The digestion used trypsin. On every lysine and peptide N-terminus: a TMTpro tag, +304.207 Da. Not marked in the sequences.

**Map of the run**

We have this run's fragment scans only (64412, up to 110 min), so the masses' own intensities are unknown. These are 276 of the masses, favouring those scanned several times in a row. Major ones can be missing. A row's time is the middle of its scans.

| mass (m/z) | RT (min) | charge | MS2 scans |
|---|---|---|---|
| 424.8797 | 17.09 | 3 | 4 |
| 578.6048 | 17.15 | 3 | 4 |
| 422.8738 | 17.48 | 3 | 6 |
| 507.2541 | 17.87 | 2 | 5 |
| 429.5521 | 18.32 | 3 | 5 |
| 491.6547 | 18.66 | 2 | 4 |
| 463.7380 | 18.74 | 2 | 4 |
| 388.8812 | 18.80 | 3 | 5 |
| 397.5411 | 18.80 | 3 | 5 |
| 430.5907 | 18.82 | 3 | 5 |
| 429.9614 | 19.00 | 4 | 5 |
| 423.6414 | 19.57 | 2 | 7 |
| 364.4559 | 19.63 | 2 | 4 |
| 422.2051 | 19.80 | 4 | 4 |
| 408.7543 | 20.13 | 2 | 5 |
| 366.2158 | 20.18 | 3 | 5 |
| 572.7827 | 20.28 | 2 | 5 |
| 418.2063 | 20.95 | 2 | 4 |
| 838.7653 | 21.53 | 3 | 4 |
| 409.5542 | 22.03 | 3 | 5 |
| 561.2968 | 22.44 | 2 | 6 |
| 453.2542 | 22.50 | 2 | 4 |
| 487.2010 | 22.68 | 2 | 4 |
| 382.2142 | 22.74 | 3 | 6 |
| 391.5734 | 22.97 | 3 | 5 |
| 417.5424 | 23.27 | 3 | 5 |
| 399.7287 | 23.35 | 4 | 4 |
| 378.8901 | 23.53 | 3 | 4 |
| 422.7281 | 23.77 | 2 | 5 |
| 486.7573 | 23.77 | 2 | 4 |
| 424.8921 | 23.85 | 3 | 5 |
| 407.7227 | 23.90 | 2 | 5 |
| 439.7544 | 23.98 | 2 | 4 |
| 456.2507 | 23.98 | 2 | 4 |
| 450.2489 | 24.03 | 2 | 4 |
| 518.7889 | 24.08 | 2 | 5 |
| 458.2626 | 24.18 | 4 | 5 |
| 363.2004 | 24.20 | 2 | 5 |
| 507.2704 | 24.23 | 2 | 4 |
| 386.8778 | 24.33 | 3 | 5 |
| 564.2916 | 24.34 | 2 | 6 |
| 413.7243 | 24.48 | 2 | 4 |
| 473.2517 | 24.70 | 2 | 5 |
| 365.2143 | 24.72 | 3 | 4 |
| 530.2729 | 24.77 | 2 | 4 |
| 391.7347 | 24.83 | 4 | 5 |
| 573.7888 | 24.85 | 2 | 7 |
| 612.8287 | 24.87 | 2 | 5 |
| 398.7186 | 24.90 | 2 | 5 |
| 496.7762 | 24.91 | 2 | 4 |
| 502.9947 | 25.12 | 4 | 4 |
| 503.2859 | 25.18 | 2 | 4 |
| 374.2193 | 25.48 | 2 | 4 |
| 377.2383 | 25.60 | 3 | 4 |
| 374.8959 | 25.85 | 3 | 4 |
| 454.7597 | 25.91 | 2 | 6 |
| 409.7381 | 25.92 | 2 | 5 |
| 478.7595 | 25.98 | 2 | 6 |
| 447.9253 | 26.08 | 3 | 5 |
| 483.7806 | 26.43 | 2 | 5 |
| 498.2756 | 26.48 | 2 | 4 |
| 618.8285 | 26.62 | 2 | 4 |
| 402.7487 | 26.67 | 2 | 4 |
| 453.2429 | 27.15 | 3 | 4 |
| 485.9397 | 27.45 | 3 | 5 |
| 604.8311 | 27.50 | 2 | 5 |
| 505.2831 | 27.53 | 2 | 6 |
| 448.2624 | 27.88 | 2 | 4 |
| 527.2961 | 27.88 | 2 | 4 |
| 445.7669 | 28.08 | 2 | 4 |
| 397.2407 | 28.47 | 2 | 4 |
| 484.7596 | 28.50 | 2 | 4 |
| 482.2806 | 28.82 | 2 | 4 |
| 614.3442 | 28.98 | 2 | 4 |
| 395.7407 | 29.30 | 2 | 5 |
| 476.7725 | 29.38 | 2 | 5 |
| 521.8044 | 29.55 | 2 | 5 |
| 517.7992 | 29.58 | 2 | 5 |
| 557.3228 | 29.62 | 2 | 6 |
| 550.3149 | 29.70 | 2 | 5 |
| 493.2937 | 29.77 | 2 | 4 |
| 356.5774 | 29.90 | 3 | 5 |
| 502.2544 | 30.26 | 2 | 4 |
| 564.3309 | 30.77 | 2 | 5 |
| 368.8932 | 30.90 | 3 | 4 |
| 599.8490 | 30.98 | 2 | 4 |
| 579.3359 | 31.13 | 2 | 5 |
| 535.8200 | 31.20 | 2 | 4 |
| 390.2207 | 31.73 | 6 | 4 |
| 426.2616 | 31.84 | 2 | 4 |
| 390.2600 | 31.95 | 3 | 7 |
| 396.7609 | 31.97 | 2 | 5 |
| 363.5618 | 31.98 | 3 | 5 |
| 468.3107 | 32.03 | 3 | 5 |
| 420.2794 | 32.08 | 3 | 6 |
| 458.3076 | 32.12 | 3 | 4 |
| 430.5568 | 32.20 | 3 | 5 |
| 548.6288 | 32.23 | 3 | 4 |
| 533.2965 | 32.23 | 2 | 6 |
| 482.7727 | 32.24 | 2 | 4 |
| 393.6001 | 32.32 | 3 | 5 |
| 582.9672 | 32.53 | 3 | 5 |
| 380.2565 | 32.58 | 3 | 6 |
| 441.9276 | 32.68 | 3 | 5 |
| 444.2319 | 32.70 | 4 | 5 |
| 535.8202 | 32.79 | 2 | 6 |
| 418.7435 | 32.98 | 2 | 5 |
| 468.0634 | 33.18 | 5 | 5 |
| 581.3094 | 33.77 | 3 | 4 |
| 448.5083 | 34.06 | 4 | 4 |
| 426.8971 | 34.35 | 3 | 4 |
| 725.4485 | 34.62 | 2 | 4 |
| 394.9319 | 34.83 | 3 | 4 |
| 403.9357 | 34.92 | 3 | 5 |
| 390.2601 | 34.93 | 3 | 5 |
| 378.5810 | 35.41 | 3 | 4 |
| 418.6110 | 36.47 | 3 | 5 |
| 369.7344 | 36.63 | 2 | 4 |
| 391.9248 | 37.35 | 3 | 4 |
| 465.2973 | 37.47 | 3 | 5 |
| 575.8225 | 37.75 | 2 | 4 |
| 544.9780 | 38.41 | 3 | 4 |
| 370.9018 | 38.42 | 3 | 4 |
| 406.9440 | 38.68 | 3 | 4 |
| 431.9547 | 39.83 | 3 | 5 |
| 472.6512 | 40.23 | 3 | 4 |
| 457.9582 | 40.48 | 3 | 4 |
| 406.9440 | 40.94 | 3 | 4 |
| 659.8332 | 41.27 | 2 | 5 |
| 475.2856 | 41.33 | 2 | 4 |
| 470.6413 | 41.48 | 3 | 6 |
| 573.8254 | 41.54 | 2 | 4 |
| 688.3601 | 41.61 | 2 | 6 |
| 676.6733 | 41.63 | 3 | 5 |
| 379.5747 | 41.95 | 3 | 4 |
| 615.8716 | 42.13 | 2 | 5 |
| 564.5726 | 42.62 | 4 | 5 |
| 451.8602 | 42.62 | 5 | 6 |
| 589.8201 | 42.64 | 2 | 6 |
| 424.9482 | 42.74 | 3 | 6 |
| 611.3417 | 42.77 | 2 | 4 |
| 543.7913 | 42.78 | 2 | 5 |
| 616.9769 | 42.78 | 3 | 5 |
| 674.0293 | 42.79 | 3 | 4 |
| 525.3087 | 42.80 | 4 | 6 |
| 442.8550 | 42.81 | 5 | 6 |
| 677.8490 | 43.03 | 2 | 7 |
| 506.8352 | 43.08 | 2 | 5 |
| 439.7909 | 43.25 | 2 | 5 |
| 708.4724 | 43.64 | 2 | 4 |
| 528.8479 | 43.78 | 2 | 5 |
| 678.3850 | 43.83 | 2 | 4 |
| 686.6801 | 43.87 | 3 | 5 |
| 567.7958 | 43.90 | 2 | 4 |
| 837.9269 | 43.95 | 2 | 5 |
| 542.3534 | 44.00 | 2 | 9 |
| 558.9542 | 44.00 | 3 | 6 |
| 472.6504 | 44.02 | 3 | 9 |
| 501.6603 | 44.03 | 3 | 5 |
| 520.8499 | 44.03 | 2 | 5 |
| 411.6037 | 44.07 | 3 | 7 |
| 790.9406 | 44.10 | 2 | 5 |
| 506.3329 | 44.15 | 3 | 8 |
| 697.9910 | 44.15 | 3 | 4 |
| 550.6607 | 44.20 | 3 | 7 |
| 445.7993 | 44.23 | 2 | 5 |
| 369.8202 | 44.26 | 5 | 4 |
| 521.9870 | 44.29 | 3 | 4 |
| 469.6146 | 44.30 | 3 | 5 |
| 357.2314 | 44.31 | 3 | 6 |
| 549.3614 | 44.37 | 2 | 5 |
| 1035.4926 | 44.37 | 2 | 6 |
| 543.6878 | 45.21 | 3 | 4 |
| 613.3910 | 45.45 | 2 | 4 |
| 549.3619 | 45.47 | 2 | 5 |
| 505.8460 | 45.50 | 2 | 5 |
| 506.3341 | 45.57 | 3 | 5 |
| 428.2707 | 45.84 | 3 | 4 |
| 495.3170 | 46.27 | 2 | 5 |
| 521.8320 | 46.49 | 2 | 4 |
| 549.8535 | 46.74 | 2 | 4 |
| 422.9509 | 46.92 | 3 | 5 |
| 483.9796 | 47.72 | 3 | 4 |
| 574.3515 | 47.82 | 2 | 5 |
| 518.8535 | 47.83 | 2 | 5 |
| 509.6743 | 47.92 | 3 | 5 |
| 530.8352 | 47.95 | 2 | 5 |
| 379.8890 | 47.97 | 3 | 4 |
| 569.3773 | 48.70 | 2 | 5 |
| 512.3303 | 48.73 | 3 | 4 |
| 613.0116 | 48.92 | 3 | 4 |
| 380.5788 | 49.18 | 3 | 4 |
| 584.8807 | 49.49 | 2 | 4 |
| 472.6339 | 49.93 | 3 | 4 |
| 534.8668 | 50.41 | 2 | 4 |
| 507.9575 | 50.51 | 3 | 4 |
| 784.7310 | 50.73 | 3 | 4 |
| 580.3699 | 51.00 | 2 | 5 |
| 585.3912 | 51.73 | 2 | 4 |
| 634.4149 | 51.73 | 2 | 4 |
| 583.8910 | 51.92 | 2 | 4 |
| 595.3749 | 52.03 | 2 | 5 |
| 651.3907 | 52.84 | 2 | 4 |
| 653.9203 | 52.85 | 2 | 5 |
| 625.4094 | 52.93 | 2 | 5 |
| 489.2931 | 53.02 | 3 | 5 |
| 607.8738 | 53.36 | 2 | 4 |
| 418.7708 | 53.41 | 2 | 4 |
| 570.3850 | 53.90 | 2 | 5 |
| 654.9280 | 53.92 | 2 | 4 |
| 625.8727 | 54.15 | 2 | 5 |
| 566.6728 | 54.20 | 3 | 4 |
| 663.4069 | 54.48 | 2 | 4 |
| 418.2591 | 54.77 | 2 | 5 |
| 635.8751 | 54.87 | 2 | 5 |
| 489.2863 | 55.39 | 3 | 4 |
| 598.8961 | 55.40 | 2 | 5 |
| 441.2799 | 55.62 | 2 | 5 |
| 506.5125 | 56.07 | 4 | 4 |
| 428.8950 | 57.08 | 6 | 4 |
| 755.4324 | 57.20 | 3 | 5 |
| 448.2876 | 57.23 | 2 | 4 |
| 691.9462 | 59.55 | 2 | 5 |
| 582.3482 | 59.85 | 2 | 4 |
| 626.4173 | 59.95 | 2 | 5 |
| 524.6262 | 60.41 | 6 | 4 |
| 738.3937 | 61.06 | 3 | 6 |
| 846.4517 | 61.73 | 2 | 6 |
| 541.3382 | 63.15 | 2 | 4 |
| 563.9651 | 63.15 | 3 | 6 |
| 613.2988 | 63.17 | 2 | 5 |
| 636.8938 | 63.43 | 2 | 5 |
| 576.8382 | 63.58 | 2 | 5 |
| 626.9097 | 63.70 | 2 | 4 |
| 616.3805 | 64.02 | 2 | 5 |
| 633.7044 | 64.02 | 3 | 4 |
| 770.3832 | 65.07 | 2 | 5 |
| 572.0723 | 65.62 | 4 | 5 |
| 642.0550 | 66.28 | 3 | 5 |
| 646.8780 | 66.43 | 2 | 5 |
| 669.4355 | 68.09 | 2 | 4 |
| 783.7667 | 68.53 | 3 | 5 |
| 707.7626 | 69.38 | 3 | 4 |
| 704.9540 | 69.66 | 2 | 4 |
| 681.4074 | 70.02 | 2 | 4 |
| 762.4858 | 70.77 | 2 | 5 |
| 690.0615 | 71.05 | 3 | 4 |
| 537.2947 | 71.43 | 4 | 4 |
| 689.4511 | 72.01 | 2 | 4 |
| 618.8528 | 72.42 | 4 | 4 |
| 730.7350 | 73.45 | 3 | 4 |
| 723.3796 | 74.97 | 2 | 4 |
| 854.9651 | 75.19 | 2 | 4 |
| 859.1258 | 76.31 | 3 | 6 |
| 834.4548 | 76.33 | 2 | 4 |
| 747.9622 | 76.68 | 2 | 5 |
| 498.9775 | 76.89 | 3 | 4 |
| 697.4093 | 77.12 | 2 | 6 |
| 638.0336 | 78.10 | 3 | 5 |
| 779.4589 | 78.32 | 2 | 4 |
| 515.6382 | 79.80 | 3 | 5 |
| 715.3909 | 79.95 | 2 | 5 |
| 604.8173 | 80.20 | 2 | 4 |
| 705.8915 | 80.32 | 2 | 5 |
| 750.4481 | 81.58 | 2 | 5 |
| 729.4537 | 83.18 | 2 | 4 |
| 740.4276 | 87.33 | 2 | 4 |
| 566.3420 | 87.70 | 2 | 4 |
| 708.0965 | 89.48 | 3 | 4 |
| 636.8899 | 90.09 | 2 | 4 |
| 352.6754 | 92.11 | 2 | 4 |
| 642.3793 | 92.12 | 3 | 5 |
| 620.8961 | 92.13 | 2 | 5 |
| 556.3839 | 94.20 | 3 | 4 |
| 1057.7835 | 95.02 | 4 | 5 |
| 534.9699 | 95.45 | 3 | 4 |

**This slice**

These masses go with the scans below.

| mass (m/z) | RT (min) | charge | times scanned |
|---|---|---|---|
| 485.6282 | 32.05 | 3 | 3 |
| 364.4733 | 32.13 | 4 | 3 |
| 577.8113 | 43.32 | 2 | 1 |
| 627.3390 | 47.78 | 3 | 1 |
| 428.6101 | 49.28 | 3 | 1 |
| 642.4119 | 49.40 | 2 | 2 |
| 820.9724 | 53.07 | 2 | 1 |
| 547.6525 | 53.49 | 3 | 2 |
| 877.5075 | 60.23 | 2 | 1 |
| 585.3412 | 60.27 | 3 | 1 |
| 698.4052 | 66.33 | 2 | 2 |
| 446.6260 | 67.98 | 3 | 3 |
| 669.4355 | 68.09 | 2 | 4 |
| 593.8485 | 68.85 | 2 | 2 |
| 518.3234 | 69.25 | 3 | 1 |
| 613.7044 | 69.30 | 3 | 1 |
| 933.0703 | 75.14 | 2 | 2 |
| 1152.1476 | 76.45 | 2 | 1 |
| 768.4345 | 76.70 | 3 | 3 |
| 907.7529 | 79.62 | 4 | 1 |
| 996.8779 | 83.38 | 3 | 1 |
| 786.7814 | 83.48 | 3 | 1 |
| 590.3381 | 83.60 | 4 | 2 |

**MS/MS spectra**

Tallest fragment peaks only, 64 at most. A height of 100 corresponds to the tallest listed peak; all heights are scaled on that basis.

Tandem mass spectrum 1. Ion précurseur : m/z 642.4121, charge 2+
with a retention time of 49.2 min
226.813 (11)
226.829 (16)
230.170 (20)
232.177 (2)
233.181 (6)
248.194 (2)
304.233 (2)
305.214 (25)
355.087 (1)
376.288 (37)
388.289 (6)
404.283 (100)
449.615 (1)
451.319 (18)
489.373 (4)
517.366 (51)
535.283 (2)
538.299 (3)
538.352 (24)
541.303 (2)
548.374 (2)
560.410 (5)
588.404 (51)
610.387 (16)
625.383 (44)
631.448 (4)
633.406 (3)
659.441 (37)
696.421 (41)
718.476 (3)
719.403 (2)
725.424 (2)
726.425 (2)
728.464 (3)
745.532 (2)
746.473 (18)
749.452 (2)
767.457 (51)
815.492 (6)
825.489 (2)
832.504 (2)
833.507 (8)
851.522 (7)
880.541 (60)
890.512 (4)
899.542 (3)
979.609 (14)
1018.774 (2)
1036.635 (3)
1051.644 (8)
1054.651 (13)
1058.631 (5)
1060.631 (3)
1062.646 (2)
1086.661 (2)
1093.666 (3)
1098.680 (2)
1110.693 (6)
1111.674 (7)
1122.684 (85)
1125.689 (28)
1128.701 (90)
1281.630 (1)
Interpretation: VIAASSK (confidence 99%)
Assigned peaks: 305.214 (cleaved tag), 376.288 (a1+), 404.283 (b1+), 451.319 (y1+), 489.373 (a2+), 517.366 (b2+), 538.352 (y2+), 560.410 (a3+), 588.404 (b3+), 625.383 (y3+), 631.448 (a4+), 633.406 (precursor-H2O++), 659.441 (b4+), 696.421 (y4+), 718.476 (a5+), 728.464 (b5-H2O+), 746.473 (b5+), 749.452 (y5-H2O+), 767.457 (y5+), 815.492 (b6-H2O+), 833.507 (b6+), 880.541 (y6+)

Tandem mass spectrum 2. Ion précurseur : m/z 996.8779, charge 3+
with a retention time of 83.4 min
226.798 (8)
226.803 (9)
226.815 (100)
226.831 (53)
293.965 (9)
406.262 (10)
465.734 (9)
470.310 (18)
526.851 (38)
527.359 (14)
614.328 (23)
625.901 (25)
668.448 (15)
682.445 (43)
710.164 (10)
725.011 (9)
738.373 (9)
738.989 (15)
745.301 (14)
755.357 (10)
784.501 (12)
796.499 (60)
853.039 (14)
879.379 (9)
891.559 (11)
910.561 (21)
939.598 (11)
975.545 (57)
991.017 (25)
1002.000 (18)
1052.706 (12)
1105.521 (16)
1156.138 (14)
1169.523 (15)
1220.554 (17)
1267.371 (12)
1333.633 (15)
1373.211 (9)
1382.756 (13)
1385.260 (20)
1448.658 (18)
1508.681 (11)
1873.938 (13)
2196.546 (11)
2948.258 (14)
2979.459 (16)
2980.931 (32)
Interpretation: TTKLPTIIDIDTGFGEPM[+15.9949]SATR (confidence 90%)
Assigned peaks: 406.262 (b1+), 470.310 (b3++), 526.851 (b4++), 614.328 (y6-CH4SO+), 625.901 (b6++), 682.445 (b7++), 738.989 (b8++), 796.499 (b9++), 853.039 (b10++), 910.561 (b11++), 939.598 (b3+), 975.545 (precursor-CH4SO+++), 1052.706 (b4+), 1105.521 (y11-CH4SO+), 1156.138 (b16++), 1169.523 (y11+), 1220.554 (y12-CH4SO+), 1333.633 (y13-CH4SO+), 1448.658 (y14-CH4SO+)

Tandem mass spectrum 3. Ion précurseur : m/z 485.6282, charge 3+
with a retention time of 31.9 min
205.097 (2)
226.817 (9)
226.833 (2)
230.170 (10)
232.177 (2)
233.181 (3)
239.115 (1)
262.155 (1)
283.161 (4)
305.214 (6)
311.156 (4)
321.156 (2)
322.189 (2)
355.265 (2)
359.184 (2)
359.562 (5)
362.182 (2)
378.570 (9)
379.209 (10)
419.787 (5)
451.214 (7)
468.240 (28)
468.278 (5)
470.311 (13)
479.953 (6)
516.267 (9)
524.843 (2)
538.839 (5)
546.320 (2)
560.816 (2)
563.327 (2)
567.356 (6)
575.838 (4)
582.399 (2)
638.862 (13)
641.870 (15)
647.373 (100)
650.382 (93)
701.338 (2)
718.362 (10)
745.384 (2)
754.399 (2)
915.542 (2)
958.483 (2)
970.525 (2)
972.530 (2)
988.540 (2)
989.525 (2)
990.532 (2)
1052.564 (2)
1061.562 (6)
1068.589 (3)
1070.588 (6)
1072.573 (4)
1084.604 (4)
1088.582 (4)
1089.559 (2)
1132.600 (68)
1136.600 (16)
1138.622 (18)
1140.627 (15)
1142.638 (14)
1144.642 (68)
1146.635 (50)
Interpretation: KTTHGFR (confidence 90%)
Assigned peaks: 305.214 (cleaved tag), 322.189 (y2+), 362.182 (y3-NH3+), 379.209 (y3+), 419.787 (b2++), 470.311 (b3++), 479.953 (precursor-NH3+++), 516.267 (y4+), 538.839 (b4++), 567.356 (b5++), 701.338 (y6-NH3+), 718.362 (y6+)

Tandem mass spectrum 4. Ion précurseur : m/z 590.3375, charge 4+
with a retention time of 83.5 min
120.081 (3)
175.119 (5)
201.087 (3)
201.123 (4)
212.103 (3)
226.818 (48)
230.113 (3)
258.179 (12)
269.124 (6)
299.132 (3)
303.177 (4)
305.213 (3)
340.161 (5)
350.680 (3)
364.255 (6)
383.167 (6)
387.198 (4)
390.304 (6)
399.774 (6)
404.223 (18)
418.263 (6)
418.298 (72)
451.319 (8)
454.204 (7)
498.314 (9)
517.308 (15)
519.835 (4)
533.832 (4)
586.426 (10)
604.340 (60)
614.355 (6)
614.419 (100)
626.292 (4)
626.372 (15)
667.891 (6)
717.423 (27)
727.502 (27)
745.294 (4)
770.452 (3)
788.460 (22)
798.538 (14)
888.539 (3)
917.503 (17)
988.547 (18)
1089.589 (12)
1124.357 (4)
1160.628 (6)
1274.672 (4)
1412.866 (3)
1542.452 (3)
Interpretation: IPVIAGTGANATAEAISLTQR (confidence 99%)
Assigned peaks: 175.119 (y1+), 201.087 (internal AE), 201.123 (internal IS), 212.103 (internal TQ-H2O), 230.113 (internal TQ), 303.177 (y2+), 305.213 (cleaved tag), 387.198 (y3-NH3+), 390.304 (a1+), 404.223 (y3+), 418.298 (b1+), 517.308 (y4+), 586.426 (a3+), 604.340 (y5+), 614.419 (b3+), 717.423 (y6+), 727.502 (b4+), 770.452 (y7-H2O+), 788.460 (y7+), 798.538 (b5+), 917.503 (y8+), 988.547 (y9+), 1089.589 (y10+), 1160.628 (y11+), 1274.672 (y12+)

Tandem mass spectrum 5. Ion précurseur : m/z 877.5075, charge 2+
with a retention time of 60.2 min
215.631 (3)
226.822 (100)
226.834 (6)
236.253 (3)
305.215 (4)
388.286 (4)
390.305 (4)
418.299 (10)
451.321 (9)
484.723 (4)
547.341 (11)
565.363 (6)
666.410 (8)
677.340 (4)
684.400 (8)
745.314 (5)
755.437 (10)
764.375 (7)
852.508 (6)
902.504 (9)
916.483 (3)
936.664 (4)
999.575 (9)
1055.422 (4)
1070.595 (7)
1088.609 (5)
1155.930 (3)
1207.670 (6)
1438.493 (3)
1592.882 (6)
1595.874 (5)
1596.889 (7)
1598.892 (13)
Interpretation: LEHAFSVTNK (confidence 99%)
Assigned peaks: 305.215 (cleaved tag), 390.305 (a1+), 418.299 (b1+), 451.321 (y1+), 547.341 (b2+), 565.363 (y2+), 666.410 (y3+), 684.400 (b3+), 755.437 (b4+), 852.508 (y5+), 902.504 (b5+), 999.575 (y6+), 1070.595 (b7-H2O+), 1088.609 (b7+), 1207.670 (y8+)

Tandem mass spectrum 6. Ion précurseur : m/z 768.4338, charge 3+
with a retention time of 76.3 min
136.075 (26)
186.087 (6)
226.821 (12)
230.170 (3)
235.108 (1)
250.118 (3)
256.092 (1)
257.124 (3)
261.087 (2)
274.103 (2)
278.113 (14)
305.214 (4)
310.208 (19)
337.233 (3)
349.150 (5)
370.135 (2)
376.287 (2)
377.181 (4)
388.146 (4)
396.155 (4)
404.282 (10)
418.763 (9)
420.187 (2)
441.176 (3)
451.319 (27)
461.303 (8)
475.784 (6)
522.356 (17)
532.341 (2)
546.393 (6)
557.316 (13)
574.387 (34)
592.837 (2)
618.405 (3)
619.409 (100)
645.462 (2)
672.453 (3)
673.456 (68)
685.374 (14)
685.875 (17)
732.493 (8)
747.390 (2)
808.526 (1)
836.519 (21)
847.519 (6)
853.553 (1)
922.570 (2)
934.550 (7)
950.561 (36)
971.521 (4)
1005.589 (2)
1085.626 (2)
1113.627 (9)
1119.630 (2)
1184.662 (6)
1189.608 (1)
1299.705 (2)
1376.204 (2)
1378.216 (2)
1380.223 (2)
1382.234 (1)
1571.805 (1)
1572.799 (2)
Interpretation: VGIVYNYANASDLPAK (confidence 99%)
Assigned peaks: 136.075 (immonium Y), 186.087 (internal AN), 235.108 (internal YA), 250.118 (internal YN-CO), 256.092 (internal ASD-H2O), 257.124 (internal ANA), 274.103 (internal ASD), 278.113 (internal YN), 305.214 (cleaved tag), 310.208 (y3++), 349.150 (internal NYA), 376.287 (a1+), 377.181 (internal VYN), 388.146 (internal NASD), 404.282 (b1+), 420.187 (internal YANA), 441.176 (internal YNY), 451.319 (y1+), 461.303 (b2+), 522.356 (y2+), 546.393 (a3+), 574.387 (b3+), 619.409 (y3+), 645.462 (a4+), 673.456 (b4+), 732.493 (y4+), 808.526 (a5+), 836.519 (b5+), 847.519 (y5+), 922.570 (a6+), 934.550 (y6+), 950.561 (b6+), 1005.589 (y7+), 1085.626 (a7+), 1113.627 (b7+), 1119.630 (y8+), 1184.662 (b8+), 1571.805 (b12+), 1572.799 (b12+ isotope)

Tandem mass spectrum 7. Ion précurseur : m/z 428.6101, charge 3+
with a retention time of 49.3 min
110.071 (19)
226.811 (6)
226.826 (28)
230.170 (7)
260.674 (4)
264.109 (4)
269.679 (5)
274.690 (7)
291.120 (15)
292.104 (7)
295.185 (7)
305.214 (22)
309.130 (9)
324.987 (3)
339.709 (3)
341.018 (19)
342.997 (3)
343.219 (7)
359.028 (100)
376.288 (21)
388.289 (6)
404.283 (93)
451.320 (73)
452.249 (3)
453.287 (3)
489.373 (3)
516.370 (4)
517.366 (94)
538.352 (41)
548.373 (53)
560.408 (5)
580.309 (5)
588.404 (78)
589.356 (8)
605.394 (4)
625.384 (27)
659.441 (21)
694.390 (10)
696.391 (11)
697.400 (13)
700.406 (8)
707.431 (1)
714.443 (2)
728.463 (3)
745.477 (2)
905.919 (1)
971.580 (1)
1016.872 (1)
The same neutral mass as scan 1, at another charge and at about the same time. Recurring here: that scan's b1+, b2+, b3+, b4+, y1+, y2+ and y3+.
Interpretation: VIAASSK (confidence 98%)
Assigned peaks: 260.674 (y2-H2O++), 269.679 (y2++), 305.214 (cleaved tag), 339.709 (y4-H2O++), 376.288 (a1+), 404.283 (b1+), 451.320 (y1+), 489.373 (a2+), 517.366 (b2+), 538.352 (y2+), 560.408 (a3+), 588.404 (b3+), 625.384 (y3+), 659.441 (b4+), 728.463 (b5-H2O+)

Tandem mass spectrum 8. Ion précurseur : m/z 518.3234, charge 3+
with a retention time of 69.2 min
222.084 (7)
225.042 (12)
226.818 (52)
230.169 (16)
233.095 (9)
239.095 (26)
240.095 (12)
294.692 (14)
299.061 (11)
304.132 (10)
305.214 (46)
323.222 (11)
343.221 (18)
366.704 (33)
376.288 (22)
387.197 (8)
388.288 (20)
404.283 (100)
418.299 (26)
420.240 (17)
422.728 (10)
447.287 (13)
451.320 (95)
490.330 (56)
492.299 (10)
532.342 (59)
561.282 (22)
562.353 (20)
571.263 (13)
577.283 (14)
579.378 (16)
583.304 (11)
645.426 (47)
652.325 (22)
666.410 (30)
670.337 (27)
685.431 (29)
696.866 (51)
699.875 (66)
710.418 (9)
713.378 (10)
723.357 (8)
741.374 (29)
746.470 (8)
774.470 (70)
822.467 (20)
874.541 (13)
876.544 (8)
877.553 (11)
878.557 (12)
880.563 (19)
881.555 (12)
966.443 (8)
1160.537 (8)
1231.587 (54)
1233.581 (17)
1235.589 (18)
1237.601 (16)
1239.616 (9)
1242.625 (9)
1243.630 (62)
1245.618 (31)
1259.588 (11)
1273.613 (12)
Interpretation: LNLELSQK (confidence 70%); alternatively INLELSQK (confidence 25%)
Mass alone cannot separate the I and L versions.
Assigned peaks for the first candidate: 305.214 (cleaved tag), 418.299 (b1+), 451.320 (y1+), 532.342 (b2+), 562.353 (y2-NH3+), 579.378 (y2+), 645.426 (b3+), 666.410 (y3+), 746.470 (a4+), 774.470 (b4+)

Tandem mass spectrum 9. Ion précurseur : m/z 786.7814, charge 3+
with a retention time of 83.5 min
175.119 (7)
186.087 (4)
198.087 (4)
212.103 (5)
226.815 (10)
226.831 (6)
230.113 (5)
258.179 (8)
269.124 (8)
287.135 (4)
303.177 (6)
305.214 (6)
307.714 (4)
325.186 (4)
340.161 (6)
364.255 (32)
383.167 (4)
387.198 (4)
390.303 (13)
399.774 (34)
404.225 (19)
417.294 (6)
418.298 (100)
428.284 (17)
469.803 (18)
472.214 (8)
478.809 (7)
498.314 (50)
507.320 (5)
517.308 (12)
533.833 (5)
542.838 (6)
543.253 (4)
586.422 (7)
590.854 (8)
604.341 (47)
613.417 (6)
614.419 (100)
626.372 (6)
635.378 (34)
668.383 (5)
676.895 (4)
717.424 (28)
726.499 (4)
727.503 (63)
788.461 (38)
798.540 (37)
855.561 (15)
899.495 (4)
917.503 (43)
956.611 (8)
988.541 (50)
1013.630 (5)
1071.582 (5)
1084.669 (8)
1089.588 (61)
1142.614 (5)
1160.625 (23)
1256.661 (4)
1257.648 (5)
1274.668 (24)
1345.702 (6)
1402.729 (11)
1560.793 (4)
Same neutral mass as scan 4, in a different charge state and at about the same time. Shared peaks include that scan's y5+, y6+, y7+, y8+, y9+, y10+, y11+ and y12+.
Interpretation: IPVIAGTGANATAEAISLTQR (confidence 99%)
Assigned peaks: 175.119 (y1+), 186.087 (internal AN), 212.103 (internal TQ-H2O), 230.113 (internal TQ), 269.124 (internal NAT-H2O), 287.135 (internal NAT), 303.177 (y2+), 305.214 (cleaved tag), 387.198 (y3-NH3+), 390.303 (a1+), 404.225 (y3+), 418.298 (b1+), 517.308 (y4+), 586.422 (a3+), 604.341 (y5+), 614.419 (b3+), 717.424 (y6+), 727.503 (b4+), 788.461 (y7+), 798.540 (b5+), 855.561 (b6+), 899.495 (y8-H2O+), 917.503 (y8+), 956.611 (b7+), 988.541 (y9+), 1013.630 (b8+), 1071.582 (y10-H2O+), 1084.669 (b9+), 1089.588 (y10+), 1142.614 (y11-H2O+), 1160.625 (y11+), 1256.661 (y12-H2O+), 1257.648 (y12-NH3+), 1274.668 (y12+), 1345.702 (y13+), 1402.729 (y14+), 1560.793 (y16+)

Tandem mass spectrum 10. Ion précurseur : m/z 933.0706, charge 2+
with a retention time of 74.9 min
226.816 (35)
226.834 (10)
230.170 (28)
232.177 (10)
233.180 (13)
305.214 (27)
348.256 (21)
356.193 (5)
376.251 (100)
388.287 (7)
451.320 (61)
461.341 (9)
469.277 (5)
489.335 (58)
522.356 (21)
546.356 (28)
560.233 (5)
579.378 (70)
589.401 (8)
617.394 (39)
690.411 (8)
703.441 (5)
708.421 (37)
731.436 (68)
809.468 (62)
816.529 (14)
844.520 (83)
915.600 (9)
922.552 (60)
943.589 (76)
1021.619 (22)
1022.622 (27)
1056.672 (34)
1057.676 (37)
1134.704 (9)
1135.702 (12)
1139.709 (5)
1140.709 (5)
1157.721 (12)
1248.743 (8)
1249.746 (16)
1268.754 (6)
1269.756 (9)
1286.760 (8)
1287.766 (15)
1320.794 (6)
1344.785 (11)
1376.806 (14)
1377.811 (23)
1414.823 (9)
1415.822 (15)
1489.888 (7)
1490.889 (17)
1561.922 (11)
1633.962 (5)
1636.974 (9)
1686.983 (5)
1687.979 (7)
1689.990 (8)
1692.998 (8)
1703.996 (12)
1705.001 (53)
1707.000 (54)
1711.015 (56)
Interpretation: ALGANLVLTEGAK (confidence 99%)
Assigned peaks: 305.214 (cleaved tag), 348.256 (a1+), 356.193 (internal LGAN), 376.251 (b1+), 451.320 (y1+), 461.341 (a2+), 489.335 (b2+), 522.356 (y2+), 546.356 (b3+), 579.378 (y3+), 589.401 (a4+), 617.394 (b4+), 690.411 (y4-H2O+), 703.441 (a5+), 708.421 (y4+), 731.436 (b5+), 809.468 (y5+), 816.529 (a6+), 844.520 (b6+), 915.600 (a7+), 922.552 (y6+), 943.589 (b7+), 1021.619 (y7+), 1022.622 (y7+ isotope), 1056.672 (b8+), 1057.676 (b8+ isotope), 1134.704 (y8+), 1135.702 (y8+ isotope), 1139.709 (b9-H2O+), 1140.709 (b9-H2O+ isotope), 1157.721 (b9+), 1248.743 (y9+), 1268.754 (b10-H2O+), 1269.756 (b10-H2O+ isotope), 1286.760 (b10+), 1376.806 (y11+), 1414.823 (b12+), 1415.822 (b12+ isotope), 1489.888 (y12+)

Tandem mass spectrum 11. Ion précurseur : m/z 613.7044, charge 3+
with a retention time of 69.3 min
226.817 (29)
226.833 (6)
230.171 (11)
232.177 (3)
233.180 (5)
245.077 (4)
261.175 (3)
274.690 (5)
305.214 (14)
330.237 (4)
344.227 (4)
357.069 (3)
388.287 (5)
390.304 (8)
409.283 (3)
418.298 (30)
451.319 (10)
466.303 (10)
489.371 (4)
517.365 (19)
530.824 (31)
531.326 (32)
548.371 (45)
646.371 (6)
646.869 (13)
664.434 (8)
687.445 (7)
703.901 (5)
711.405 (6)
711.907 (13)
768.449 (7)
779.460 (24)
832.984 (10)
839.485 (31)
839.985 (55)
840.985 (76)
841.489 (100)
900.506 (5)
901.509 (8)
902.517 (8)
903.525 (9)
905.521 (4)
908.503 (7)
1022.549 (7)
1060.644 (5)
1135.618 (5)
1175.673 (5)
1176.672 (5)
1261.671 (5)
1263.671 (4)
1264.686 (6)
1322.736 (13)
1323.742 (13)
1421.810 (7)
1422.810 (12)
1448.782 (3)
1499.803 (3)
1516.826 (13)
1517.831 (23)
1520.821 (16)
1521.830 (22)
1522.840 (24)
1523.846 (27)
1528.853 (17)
Interpretation: LVFDENLRPK (confidence 99%)
Assigned peaks: 274.690 (y2++), 305.214 (cleaved tag), 344.227 (y3-NH3++), 390.304 (a1+), 409.283 (y4++), 418.298 (b1+), 451.319 (y1+), 466.303 (y5++), 489.371 (a2+), 517.365 (b2+), 530.824 (y6++), 531.326 (y6++ isotope), 548.371 (y2+), 646.371 (b8++), 664.434 (b3+), 687.445 (y3-NH3+), 711.405 (y9++), 779.460 (b4+), 908.503 (b5+), 1022.549 (b6+), 1060.644 (y6+), 1175.673 (y7+), 1176.672 (y7+ isotope), 1322.736 (y8+), 1323.742 (y8+ isotope), 1421.810 (y9+), 1422.810 (y9+ isotope)

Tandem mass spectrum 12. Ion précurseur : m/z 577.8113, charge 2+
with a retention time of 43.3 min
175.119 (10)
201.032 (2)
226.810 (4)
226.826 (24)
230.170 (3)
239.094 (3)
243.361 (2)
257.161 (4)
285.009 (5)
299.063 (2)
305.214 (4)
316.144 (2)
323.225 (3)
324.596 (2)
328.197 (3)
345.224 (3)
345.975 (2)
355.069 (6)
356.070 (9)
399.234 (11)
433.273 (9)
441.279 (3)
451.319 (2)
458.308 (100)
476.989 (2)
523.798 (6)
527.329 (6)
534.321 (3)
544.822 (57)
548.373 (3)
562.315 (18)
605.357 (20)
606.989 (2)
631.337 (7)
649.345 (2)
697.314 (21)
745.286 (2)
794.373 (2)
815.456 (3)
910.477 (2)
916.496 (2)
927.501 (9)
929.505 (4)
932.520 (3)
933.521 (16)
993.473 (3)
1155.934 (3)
Interpretation: no peptide assigned

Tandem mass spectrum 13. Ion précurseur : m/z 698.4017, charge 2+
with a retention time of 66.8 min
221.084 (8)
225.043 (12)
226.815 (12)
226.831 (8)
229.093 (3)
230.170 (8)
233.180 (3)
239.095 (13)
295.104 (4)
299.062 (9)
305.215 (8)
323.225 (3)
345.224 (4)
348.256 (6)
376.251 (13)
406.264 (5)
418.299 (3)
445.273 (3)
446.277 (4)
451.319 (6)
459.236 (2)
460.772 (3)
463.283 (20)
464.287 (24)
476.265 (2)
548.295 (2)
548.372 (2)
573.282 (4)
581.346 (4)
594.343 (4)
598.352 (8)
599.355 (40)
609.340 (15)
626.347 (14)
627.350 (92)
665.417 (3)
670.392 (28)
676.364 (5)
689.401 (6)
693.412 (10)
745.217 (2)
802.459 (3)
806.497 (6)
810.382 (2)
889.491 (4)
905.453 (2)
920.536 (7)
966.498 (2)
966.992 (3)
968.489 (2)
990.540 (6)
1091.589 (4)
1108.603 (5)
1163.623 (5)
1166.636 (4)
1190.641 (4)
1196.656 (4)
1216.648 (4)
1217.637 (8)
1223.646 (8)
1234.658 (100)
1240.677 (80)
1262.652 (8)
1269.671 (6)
Interpretation: TTSVLNMGLR (confidence 90%)
Assigned peaks: 305.215 (cleaved tag), 345.224 (y3+), 406.264 (b1+), 459.236 (y4-NH3+), 476.265 (y4+), 573.282 (y5-NH3+), 594.343 (b3+), 665.417 (a4+), 689.401 (precursor-H2O++), 693.412 (b4+), 802.459 (y7+), 806.497 (b5+), 889.491 (y8+), 920.536 (b6+), 990.540 (y9+), 1108.603 (b8+)

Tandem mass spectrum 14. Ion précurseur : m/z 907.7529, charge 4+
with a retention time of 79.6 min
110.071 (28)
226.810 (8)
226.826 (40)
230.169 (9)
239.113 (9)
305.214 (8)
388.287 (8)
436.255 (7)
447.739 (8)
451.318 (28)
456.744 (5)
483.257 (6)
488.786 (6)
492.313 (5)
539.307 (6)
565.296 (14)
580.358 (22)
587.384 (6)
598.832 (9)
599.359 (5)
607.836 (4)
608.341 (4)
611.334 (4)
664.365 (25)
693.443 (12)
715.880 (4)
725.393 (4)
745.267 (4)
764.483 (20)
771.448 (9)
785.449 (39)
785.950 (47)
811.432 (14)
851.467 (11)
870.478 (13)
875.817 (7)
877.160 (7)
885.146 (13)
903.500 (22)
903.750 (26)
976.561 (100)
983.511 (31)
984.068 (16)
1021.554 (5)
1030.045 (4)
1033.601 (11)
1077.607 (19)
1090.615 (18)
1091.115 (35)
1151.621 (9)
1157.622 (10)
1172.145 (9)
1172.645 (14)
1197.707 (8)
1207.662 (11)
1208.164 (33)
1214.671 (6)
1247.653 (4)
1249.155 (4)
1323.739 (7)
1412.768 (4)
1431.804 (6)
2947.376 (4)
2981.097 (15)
Interpretation: MEVFTAPGKPTVVVDYAHTPDALEK (confidence 99%)
Assigned peaks: 110.071 (immonium H), 239.113 (internal HT), 305.214 (cleaved tag), 436.255 (b1+), 451.318 (y1+), 488.786 (y6++), 539.307 (y7++), 565.296 (b2+), 580.358 (y2+), 587.384 (internal PGK), 598.832 (y8-H2O++), 607.836 (y8++), 608.341 (y8++ isotope), 611.334 (internal PTVVVD), 664.365 (b3+), 693.443 (y3+), 715.880 (y10-H2O++), 764.483 (y4+), 785.449 (b9++), 785.950 (b9++ isotope), 811.432 (b4+), 903.500 (precursor-NH3++++), 903.750 (precursor-NH3++++ isotope), 976.561 (y6+), 983.511 (b6+), 1030.045 (y16++), 1077.607 (y7+), 1090.615 (b15++), 1091.115 (b15++ isotope), 1172.145 (b16++), 1172.645 (b16++ isotope), 1207.662 (b17++), 1214.671 (y8+)

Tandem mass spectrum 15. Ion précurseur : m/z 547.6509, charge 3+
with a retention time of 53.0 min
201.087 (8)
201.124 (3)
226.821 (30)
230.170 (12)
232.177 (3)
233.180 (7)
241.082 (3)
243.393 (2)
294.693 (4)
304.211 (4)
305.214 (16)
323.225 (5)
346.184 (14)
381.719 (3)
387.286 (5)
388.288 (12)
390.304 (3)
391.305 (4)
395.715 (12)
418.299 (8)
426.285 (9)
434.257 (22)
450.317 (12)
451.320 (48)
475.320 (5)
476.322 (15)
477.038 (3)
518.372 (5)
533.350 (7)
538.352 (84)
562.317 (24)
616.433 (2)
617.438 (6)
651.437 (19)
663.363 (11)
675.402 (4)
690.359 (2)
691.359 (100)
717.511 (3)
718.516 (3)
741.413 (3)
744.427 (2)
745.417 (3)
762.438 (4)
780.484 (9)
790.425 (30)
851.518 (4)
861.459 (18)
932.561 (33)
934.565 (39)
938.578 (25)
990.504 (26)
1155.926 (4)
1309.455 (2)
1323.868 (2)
Interpretation: EQEVAEISK (confidence 99%)
Assigned peaks: 201.087 (internal AE), 201.124 (internal IS), 305.214 (cleaved tag), 434.257 (b1+), 451.320 (y1+), 538.352 (y2+), 562.317 (b2+), 651.437 (y3+), 663.363 (a3+), 691.359 (b3+), 762.438 (a4+), 780.484 (y4+), 790.425 (b4+), 851.518 (y5+), 861.459 (b5+), 990.504 (b6+)

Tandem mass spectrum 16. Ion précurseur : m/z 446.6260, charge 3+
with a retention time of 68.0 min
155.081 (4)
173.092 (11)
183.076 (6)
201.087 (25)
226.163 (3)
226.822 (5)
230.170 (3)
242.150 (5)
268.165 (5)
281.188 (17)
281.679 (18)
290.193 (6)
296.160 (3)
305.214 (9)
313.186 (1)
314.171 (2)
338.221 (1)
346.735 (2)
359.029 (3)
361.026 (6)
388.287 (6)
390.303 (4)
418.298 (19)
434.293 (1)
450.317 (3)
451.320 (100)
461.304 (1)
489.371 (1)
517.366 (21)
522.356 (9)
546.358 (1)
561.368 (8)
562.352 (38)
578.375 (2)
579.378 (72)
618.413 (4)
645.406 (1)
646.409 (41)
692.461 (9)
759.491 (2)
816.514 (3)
Interpretation: LVELGAK (confidence 90%); alternatively IVEIGAK (confidence 10%)
Mass alone cannot separate the I and L versions.
Assigned peaks for the first candidate: 226.163 (y1++), 242.150 (internal LGA), 281.679 (y3-NH3++), 290.193 (y3++), 305.214 (cleaved tag), 338.221 (y4-NH3++), 346.735 (y4++), 390.303 (a1+), 418.298 (b1+), 434.293 (y1-NH3+), 451.320 (y1+), 489.371 (a2+), 517.366 (b2+), 522.356 (y2+), 561.368 (y3-H2O+), 562.352 (y3-NH3+), 579.378 (y3+), 618.413 (a3+), 646.409 (b3+), 692.461 (y4+), 759.491 (b4+), 816.514 (b5+)

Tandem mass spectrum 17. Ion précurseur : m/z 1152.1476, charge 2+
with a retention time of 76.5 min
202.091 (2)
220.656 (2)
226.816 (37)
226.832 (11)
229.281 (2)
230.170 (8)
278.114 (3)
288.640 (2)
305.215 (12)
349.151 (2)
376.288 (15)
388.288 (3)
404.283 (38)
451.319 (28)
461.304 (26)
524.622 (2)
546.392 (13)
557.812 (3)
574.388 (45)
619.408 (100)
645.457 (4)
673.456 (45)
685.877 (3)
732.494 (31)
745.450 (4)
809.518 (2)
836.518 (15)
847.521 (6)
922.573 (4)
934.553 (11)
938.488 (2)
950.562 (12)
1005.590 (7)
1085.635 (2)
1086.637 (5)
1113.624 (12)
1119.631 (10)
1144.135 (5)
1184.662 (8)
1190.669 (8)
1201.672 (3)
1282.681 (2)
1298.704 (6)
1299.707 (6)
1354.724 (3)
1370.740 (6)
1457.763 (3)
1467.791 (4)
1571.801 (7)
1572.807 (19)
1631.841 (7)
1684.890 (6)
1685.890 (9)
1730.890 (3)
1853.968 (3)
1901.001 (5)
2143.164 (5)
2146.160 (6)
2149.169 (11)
The same neutral mass as scan 6, at another charge and at about the same time. Recurring here: scan 6's b12+, y1+, y3+, y4+, y5+, y6+, y7+ and y8+.
Interpretation: VGIVYNYANASDLPAK (confidence 99%)
Assigned peaks: 278.114 (internal YN), 305.215 (cleaved tag), 349.151 (internal NYA), 376.288 (a1+), 404.283 (b1+), 451.319 (y1+), 461.304 (b2+), 546.392 (a3+), 574.388 (b3+), 619.408 (y3+), 645.457 (a4+), 673.456 (b4+), 732.494 (y4+), 836.518 (b5+), 847.521 (y5+), 922.573 (a6+), 934.553 (y6+), 950.562 (b6+), 1005.590 (y7+), 1085.635 (a7+), 1113.624 (b7+), 1119.631 (y8+), 1184.662 (b8+), 1190.669 (y9+), 1298.704 (b9+), 1299.707 (b9+ isotope), 1571.801 (b12+), 1684.890 (b13+), 1685.890 (b13+ isotope)

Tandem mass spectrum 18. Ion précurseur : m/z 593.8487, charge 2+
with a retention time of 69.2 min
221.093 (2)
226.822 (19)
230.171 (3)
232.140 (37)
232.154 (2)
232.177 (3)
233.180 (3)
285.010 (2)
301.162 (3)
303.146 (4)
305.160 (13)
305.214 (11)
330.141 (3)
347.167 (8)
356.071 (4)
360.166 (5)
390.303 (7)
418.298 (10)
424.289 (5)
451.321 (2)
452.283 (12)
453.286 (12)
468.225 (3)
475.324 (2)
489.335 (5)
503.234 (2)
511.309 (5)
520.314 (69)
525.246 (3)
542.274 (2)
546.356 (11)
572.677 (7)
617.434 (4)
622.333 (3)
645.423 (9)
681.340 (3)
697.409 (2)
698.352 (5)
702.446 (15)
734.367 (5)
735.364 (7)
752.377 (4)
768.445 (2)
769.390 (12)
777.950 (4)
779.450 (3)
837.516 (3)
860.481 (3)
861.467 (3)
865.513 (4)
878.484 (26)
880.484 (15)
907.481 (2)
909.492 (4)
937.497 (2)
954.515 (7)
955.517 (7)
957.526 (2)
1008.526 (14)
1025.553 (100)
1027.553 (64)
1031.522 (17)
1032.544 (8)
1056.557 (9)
Interpretation: IAGVGYRF (confidence 99%)
Assigned peaks: 305.160 (y2-NH3+), 305.214 (cleaved tag), 390.303 (a1+), 418.298 (b1+), 468.225 (y3-NH3+), 489.335 (b2+), 511.309 (b7++), 525.246 (y4-NH3+), 542.274 (y4+), 546.356 (b3+), 617.434 (a4+), 645.423 (b4+), 681.340 (y6-NH3+), 698.352 (y6+), 702.446 (b5+), 752.377 (y7-NH3+), 769.390 (y7+), 837.516 (a6+), 865.513 (b6+)

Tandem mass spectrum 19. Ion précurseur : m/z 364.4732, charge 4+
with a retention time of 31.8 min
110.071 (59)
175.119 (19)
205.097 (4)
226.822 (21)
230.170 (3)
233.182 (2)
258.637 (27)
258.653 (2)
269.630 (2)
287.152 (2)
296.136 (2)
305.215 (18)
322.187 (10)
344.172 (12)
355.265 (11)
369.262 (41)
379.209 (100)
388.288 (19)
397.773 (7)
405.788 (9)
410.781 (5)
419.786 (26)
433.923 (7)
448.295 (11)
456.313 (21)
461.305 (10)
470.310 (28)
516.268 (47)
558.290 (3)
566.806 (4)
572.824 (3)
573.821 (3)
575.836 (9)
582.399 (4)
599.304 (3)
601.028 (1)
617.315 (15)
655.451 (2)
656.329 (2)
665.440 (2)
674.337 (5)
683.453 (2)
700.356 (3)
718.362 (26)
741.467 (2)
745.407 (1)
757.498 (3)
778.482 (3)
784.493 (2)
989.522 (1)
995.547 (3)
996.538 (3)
The same neutral mass as scan 3, at another charge and at about the same time. Recurring here: scan 3's b2++, b3++, y2+, y3+, y4+ and y6+.
Interpretation: KTTHGFR (confidence 99%)
Assigned peaks: 110.071 (immonium H), 175.119 (y1+), 205.097 (internal GF), 258.637 (y4++), 296.136 (internal THG), 305.215 (cleaved tag), 322.187 (y2+), 369.262 (b1++), 379.209 (y3+), 410.781 (b2-H2O++), 419.786 (b2++), 461.305 (b3-H2O++), 470.310 (b3++), 516.268 (y4+), 599.304 (y5-H2O+), 617.315 (y5+), 700.356 (y6-H2O+), 718.362 (y6+)

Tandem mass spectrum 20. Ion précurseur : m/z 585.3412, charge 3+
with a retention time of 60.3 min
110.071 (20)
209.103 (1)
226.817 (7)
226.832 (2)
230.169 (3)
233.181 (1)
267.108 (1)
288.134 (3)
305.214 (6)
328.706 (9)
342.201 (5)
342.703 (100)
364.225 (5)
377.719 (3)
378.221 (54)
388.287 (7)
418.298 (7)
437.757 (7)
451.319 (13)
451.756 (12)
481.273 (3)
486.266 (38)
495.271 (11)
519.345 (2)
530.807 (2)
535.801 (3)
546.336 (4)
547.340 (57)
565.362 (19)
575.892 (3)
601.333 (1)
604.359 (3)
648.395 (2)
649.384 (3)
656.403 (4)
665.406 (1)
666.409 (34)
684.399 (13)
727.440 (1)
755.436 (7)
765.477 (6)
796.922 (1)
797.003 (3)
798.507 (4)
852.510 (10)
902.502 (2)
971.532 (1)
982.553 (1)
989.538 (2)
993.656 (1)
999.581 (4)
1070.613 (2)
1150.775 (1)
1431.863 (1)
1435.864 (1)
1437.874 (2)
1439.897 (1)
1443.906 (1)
The same neutral mass as scan 5, in a different charge state and at about the same time. Shared peaks include that scan's b3+, b4+, b5+, y1+, y2+, y3+, y5+ and y6+.
Interpretation: LEHAFSVTNK (confidence 99%)
Assigned peaks: 110.071 (immonium H), 209.103 (internal HA), 267.108 (internal EH), 305.214 (cleaved tag), 342.703 (b3++), 378.221 (b4++), 418.298 (b1+), 451.319 (y1+), 451.756 (b5++), 486.266 (b6-H2O++), 495.271 (b6++), 519.345 (a2+), 547.340 (b2+), 565.362 (y2+), 648.395 (y3-H2O+), 649.384 (y3-NH3+), 656.403 (a3+), 666.409 (y3+), 684.399 (b3+), 727.440 (a4+), 755.436 (b4+), 765.477 (y4+), 852.510 (y5+), 902.502 (b5+), 971.532 (b6-H2O+), 982.553 (y6-NH3+), 989.538 (b6+), 999.581 (y6+), 1070.613 (y7+)

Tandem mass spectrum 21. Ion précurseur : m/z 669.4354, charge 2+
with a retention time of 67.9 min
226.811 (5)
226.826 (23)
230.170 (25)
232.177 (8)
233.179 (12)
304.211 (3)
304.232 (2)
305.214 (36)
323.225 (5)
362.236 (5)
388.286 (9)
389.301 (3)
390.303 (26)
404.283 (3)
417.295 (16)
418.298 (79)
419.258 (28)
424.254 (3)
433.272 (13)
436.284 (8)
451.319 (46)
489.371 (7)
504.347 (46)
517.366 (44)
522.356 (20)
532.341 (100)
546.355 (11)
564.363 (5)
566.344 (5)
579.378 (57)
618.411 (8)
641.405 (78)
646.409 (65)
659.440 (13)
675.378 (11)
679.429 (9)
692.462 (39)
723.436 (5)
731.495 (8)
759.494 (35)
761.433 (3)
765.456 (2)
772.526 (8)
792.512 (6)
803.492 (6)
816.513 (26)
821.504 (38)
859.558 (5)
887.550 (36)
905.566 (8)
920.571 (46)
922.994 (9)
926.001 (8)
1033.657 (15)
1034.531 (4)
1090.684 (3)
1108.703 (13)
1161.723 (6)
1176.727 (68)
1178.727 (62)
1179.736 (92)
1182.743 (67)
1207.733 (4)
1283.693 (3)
The same neutral mass as scan 16, at another charge and at about the same time. The peaks in common include scan 16's b2+, b3+, b4+, b5+, y1+, y2+, y3+ and y4+.
Interpretation: LVELGAK (confidence 90%); alternatively IVEIGAK (confidence 10%)
Mass alone cannot separate the I and L versions.
Assigned peaks for the first candidate: 305.214 (cleaved tag), 390.303 (a1+), 418.298 (b1+), 451.319 (y1+), 489.371 (a2+), 504.347 (y2-H2O+), 517.366 (b2+), 522.356 (y2+), 579.378 (y3+), 618.411 (a3+), 646.409 (b3+), 692.462 (y4+), 731.495 (a4+), 759.494 (b4+), 803.492 (y5-H2O+), 816.513 (b5+), 821.504 (y5+), 859.558 (a6+), 887.550 (b6+), 920.571 (y6+)
Probable co-eluting peptide: IAGLEVK [z=2] - 546.355 (b3+), 659.440 (b4+), 679.429 (y3+), 792.512 (y4+)

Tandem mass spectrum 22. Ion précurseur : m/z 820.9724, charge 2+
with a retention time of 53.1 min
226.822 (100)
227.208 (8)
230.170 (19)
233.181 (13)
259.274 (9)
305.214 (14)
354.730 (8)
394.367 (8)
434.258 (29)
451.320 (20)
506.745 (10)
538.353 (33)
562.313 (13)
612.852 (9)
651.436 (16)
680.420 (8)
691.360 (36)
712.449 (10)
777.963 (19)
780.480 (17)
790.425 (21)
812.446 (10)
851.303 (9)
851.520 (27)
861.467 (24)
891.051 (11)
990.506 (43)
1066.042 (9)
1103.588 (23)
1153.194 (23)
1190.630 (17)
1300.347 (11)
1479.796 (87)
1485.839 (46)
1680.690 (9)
Same neutral mass as scan 15, at another charge and at about the same time. Shared peaks include scan 15's b4+, b5+, b6+, y1+, y2+, y3+, y4+ and y5+.
Interpretation: EQEVAEISK (confidence 99%)
Assigned peaks: 305.214 (cleaved tag), 434.258 (b1+), 451.320 (y1+), 538.353 (y2+), 562.313 (b2+), 651.436 (y3+), 691.360 (b3+), 780.480 (y4+), 790.425 (b4+), 851.520 (y5+), 861.467 (b5+), 990.506 (b6+), 1103.588 (b7+), 1190.630 (b8+)

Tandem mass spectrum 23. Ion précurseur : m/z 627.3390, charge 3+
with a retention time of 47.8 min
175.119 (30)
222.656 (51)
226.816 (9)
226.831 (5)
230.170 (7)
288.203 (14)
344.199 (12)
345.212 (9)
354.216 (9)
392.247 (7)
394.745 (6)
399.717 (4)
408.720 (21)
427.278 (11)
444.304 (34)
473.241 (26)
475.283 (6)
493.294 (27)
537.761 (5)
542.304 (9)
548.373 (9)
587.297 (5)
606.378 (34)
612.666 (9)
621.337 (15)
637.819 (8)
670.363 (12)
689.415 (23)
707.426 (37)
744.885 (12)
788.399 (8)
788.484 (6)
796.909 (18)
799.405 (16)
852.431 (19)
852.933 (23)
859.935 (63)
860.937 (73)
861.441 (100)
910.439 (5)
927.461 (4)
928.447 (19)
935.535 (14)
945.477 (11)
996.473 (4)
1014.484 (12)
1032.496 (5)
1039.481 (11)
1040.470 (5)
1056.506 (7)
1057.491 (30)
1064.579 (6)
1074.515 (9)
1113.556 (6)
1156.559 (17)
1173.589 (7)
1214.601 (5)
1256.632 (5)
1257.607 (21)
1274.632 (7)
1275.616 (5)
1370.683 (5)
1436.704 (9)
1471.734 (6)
Interpretation: STLTVEEEQDRLR (confidence 99%)
Assigned peaks: 175.119 (y1+), 222.656 (y3++), 288.203 (y2+), 344.199 (y5++), 392.247 (b1+), 399.717 (y6-H2O++), 408.720 (y6++), 427.278 (y3-NH3+), 444.304 (y3+), 473.241 (y7++), 475.283 (b2-H2O+), 493.294 (b2+), 537.761 (y8++), 542.304 (y4-NH3+), 587.297 (y9++), 606.378 (b3+), 621.337 (precursor-H2O+++), 637.819 (y10++), 670.363 (y5-NH3+), 689.415 (b4-H2O+), 707.426 (b4+), 744.885 (y12++), 788.399 (b11-NH3++), 788.484 (b5-H2O+), 796.909 (b11++), 799.405 (y6-NH3+), 927.461 (y7-H2O+), 928.447 (y7-NH3+), 935.535 (b6+), 945.477 (y7+), 1056.506 (y8-H2O+), 1057.491 (y8-NH3+), 1064.579 (b7+), 1074.515 (y8+), 1156.559 (y9-NH3+), 1173.589 (y9+), 1256.632 (y10-H2O+), 1257.607 (y10-NH3+), 1274.632 (y10+), 1370.683 (y11-NH3+), 1436.704 (b10+), 1471.734 (y12-NH3+)

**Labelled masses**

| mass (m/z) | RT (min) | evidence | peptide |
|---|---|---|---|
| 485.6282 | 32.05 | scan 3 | KTTHGFR |
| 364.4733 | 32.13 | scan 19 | KTTHGFR |
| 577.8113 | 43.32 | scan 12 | not assigned |
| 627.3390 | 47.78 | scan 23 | STLTVEEEQDRLR |
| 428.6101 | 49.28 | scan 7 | VIAASSK |
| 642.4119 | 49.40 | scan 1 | VIAASSK |
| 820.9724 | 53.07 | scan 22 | EQEVAEISK |
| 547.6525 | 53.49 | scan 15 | EQEVAEISK |
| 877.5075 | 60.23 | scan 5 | LEHAFSVTNK |
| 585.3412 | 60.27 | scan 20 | LEHAFSVTNK |
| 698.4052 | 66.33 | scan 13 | TTSVLNMGLR |
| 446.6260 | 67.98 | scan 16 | LVELGAK |
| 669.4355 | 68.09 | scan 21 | LVELGAK |
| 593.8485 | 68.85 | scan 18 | IAGVGYRF |
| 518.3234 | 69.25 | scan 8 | LNLELSQK (I or L uncertain) |
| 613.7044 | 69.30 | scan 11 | LVFDENLRPK |
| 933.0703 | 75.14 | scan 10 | ALGANLVLTEGAK |
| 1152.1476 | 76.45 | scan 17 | VGIVYNYANASDLPAK |
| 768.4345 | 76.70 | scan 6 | VGIVYNYANASDLPAK |
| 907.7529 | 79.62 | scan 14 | MEVFTAPGKPTVVVDYAHTPDALEK |
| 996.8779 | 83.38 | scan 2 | TTKLPTIIDIDTGFGEPM[+15.9949]SATR |
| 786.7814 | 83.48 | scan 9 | IPVIAGTGANATAEAISLTQR |
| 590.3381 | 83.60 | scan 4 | IPVIAGTGANATAEAISLTQR |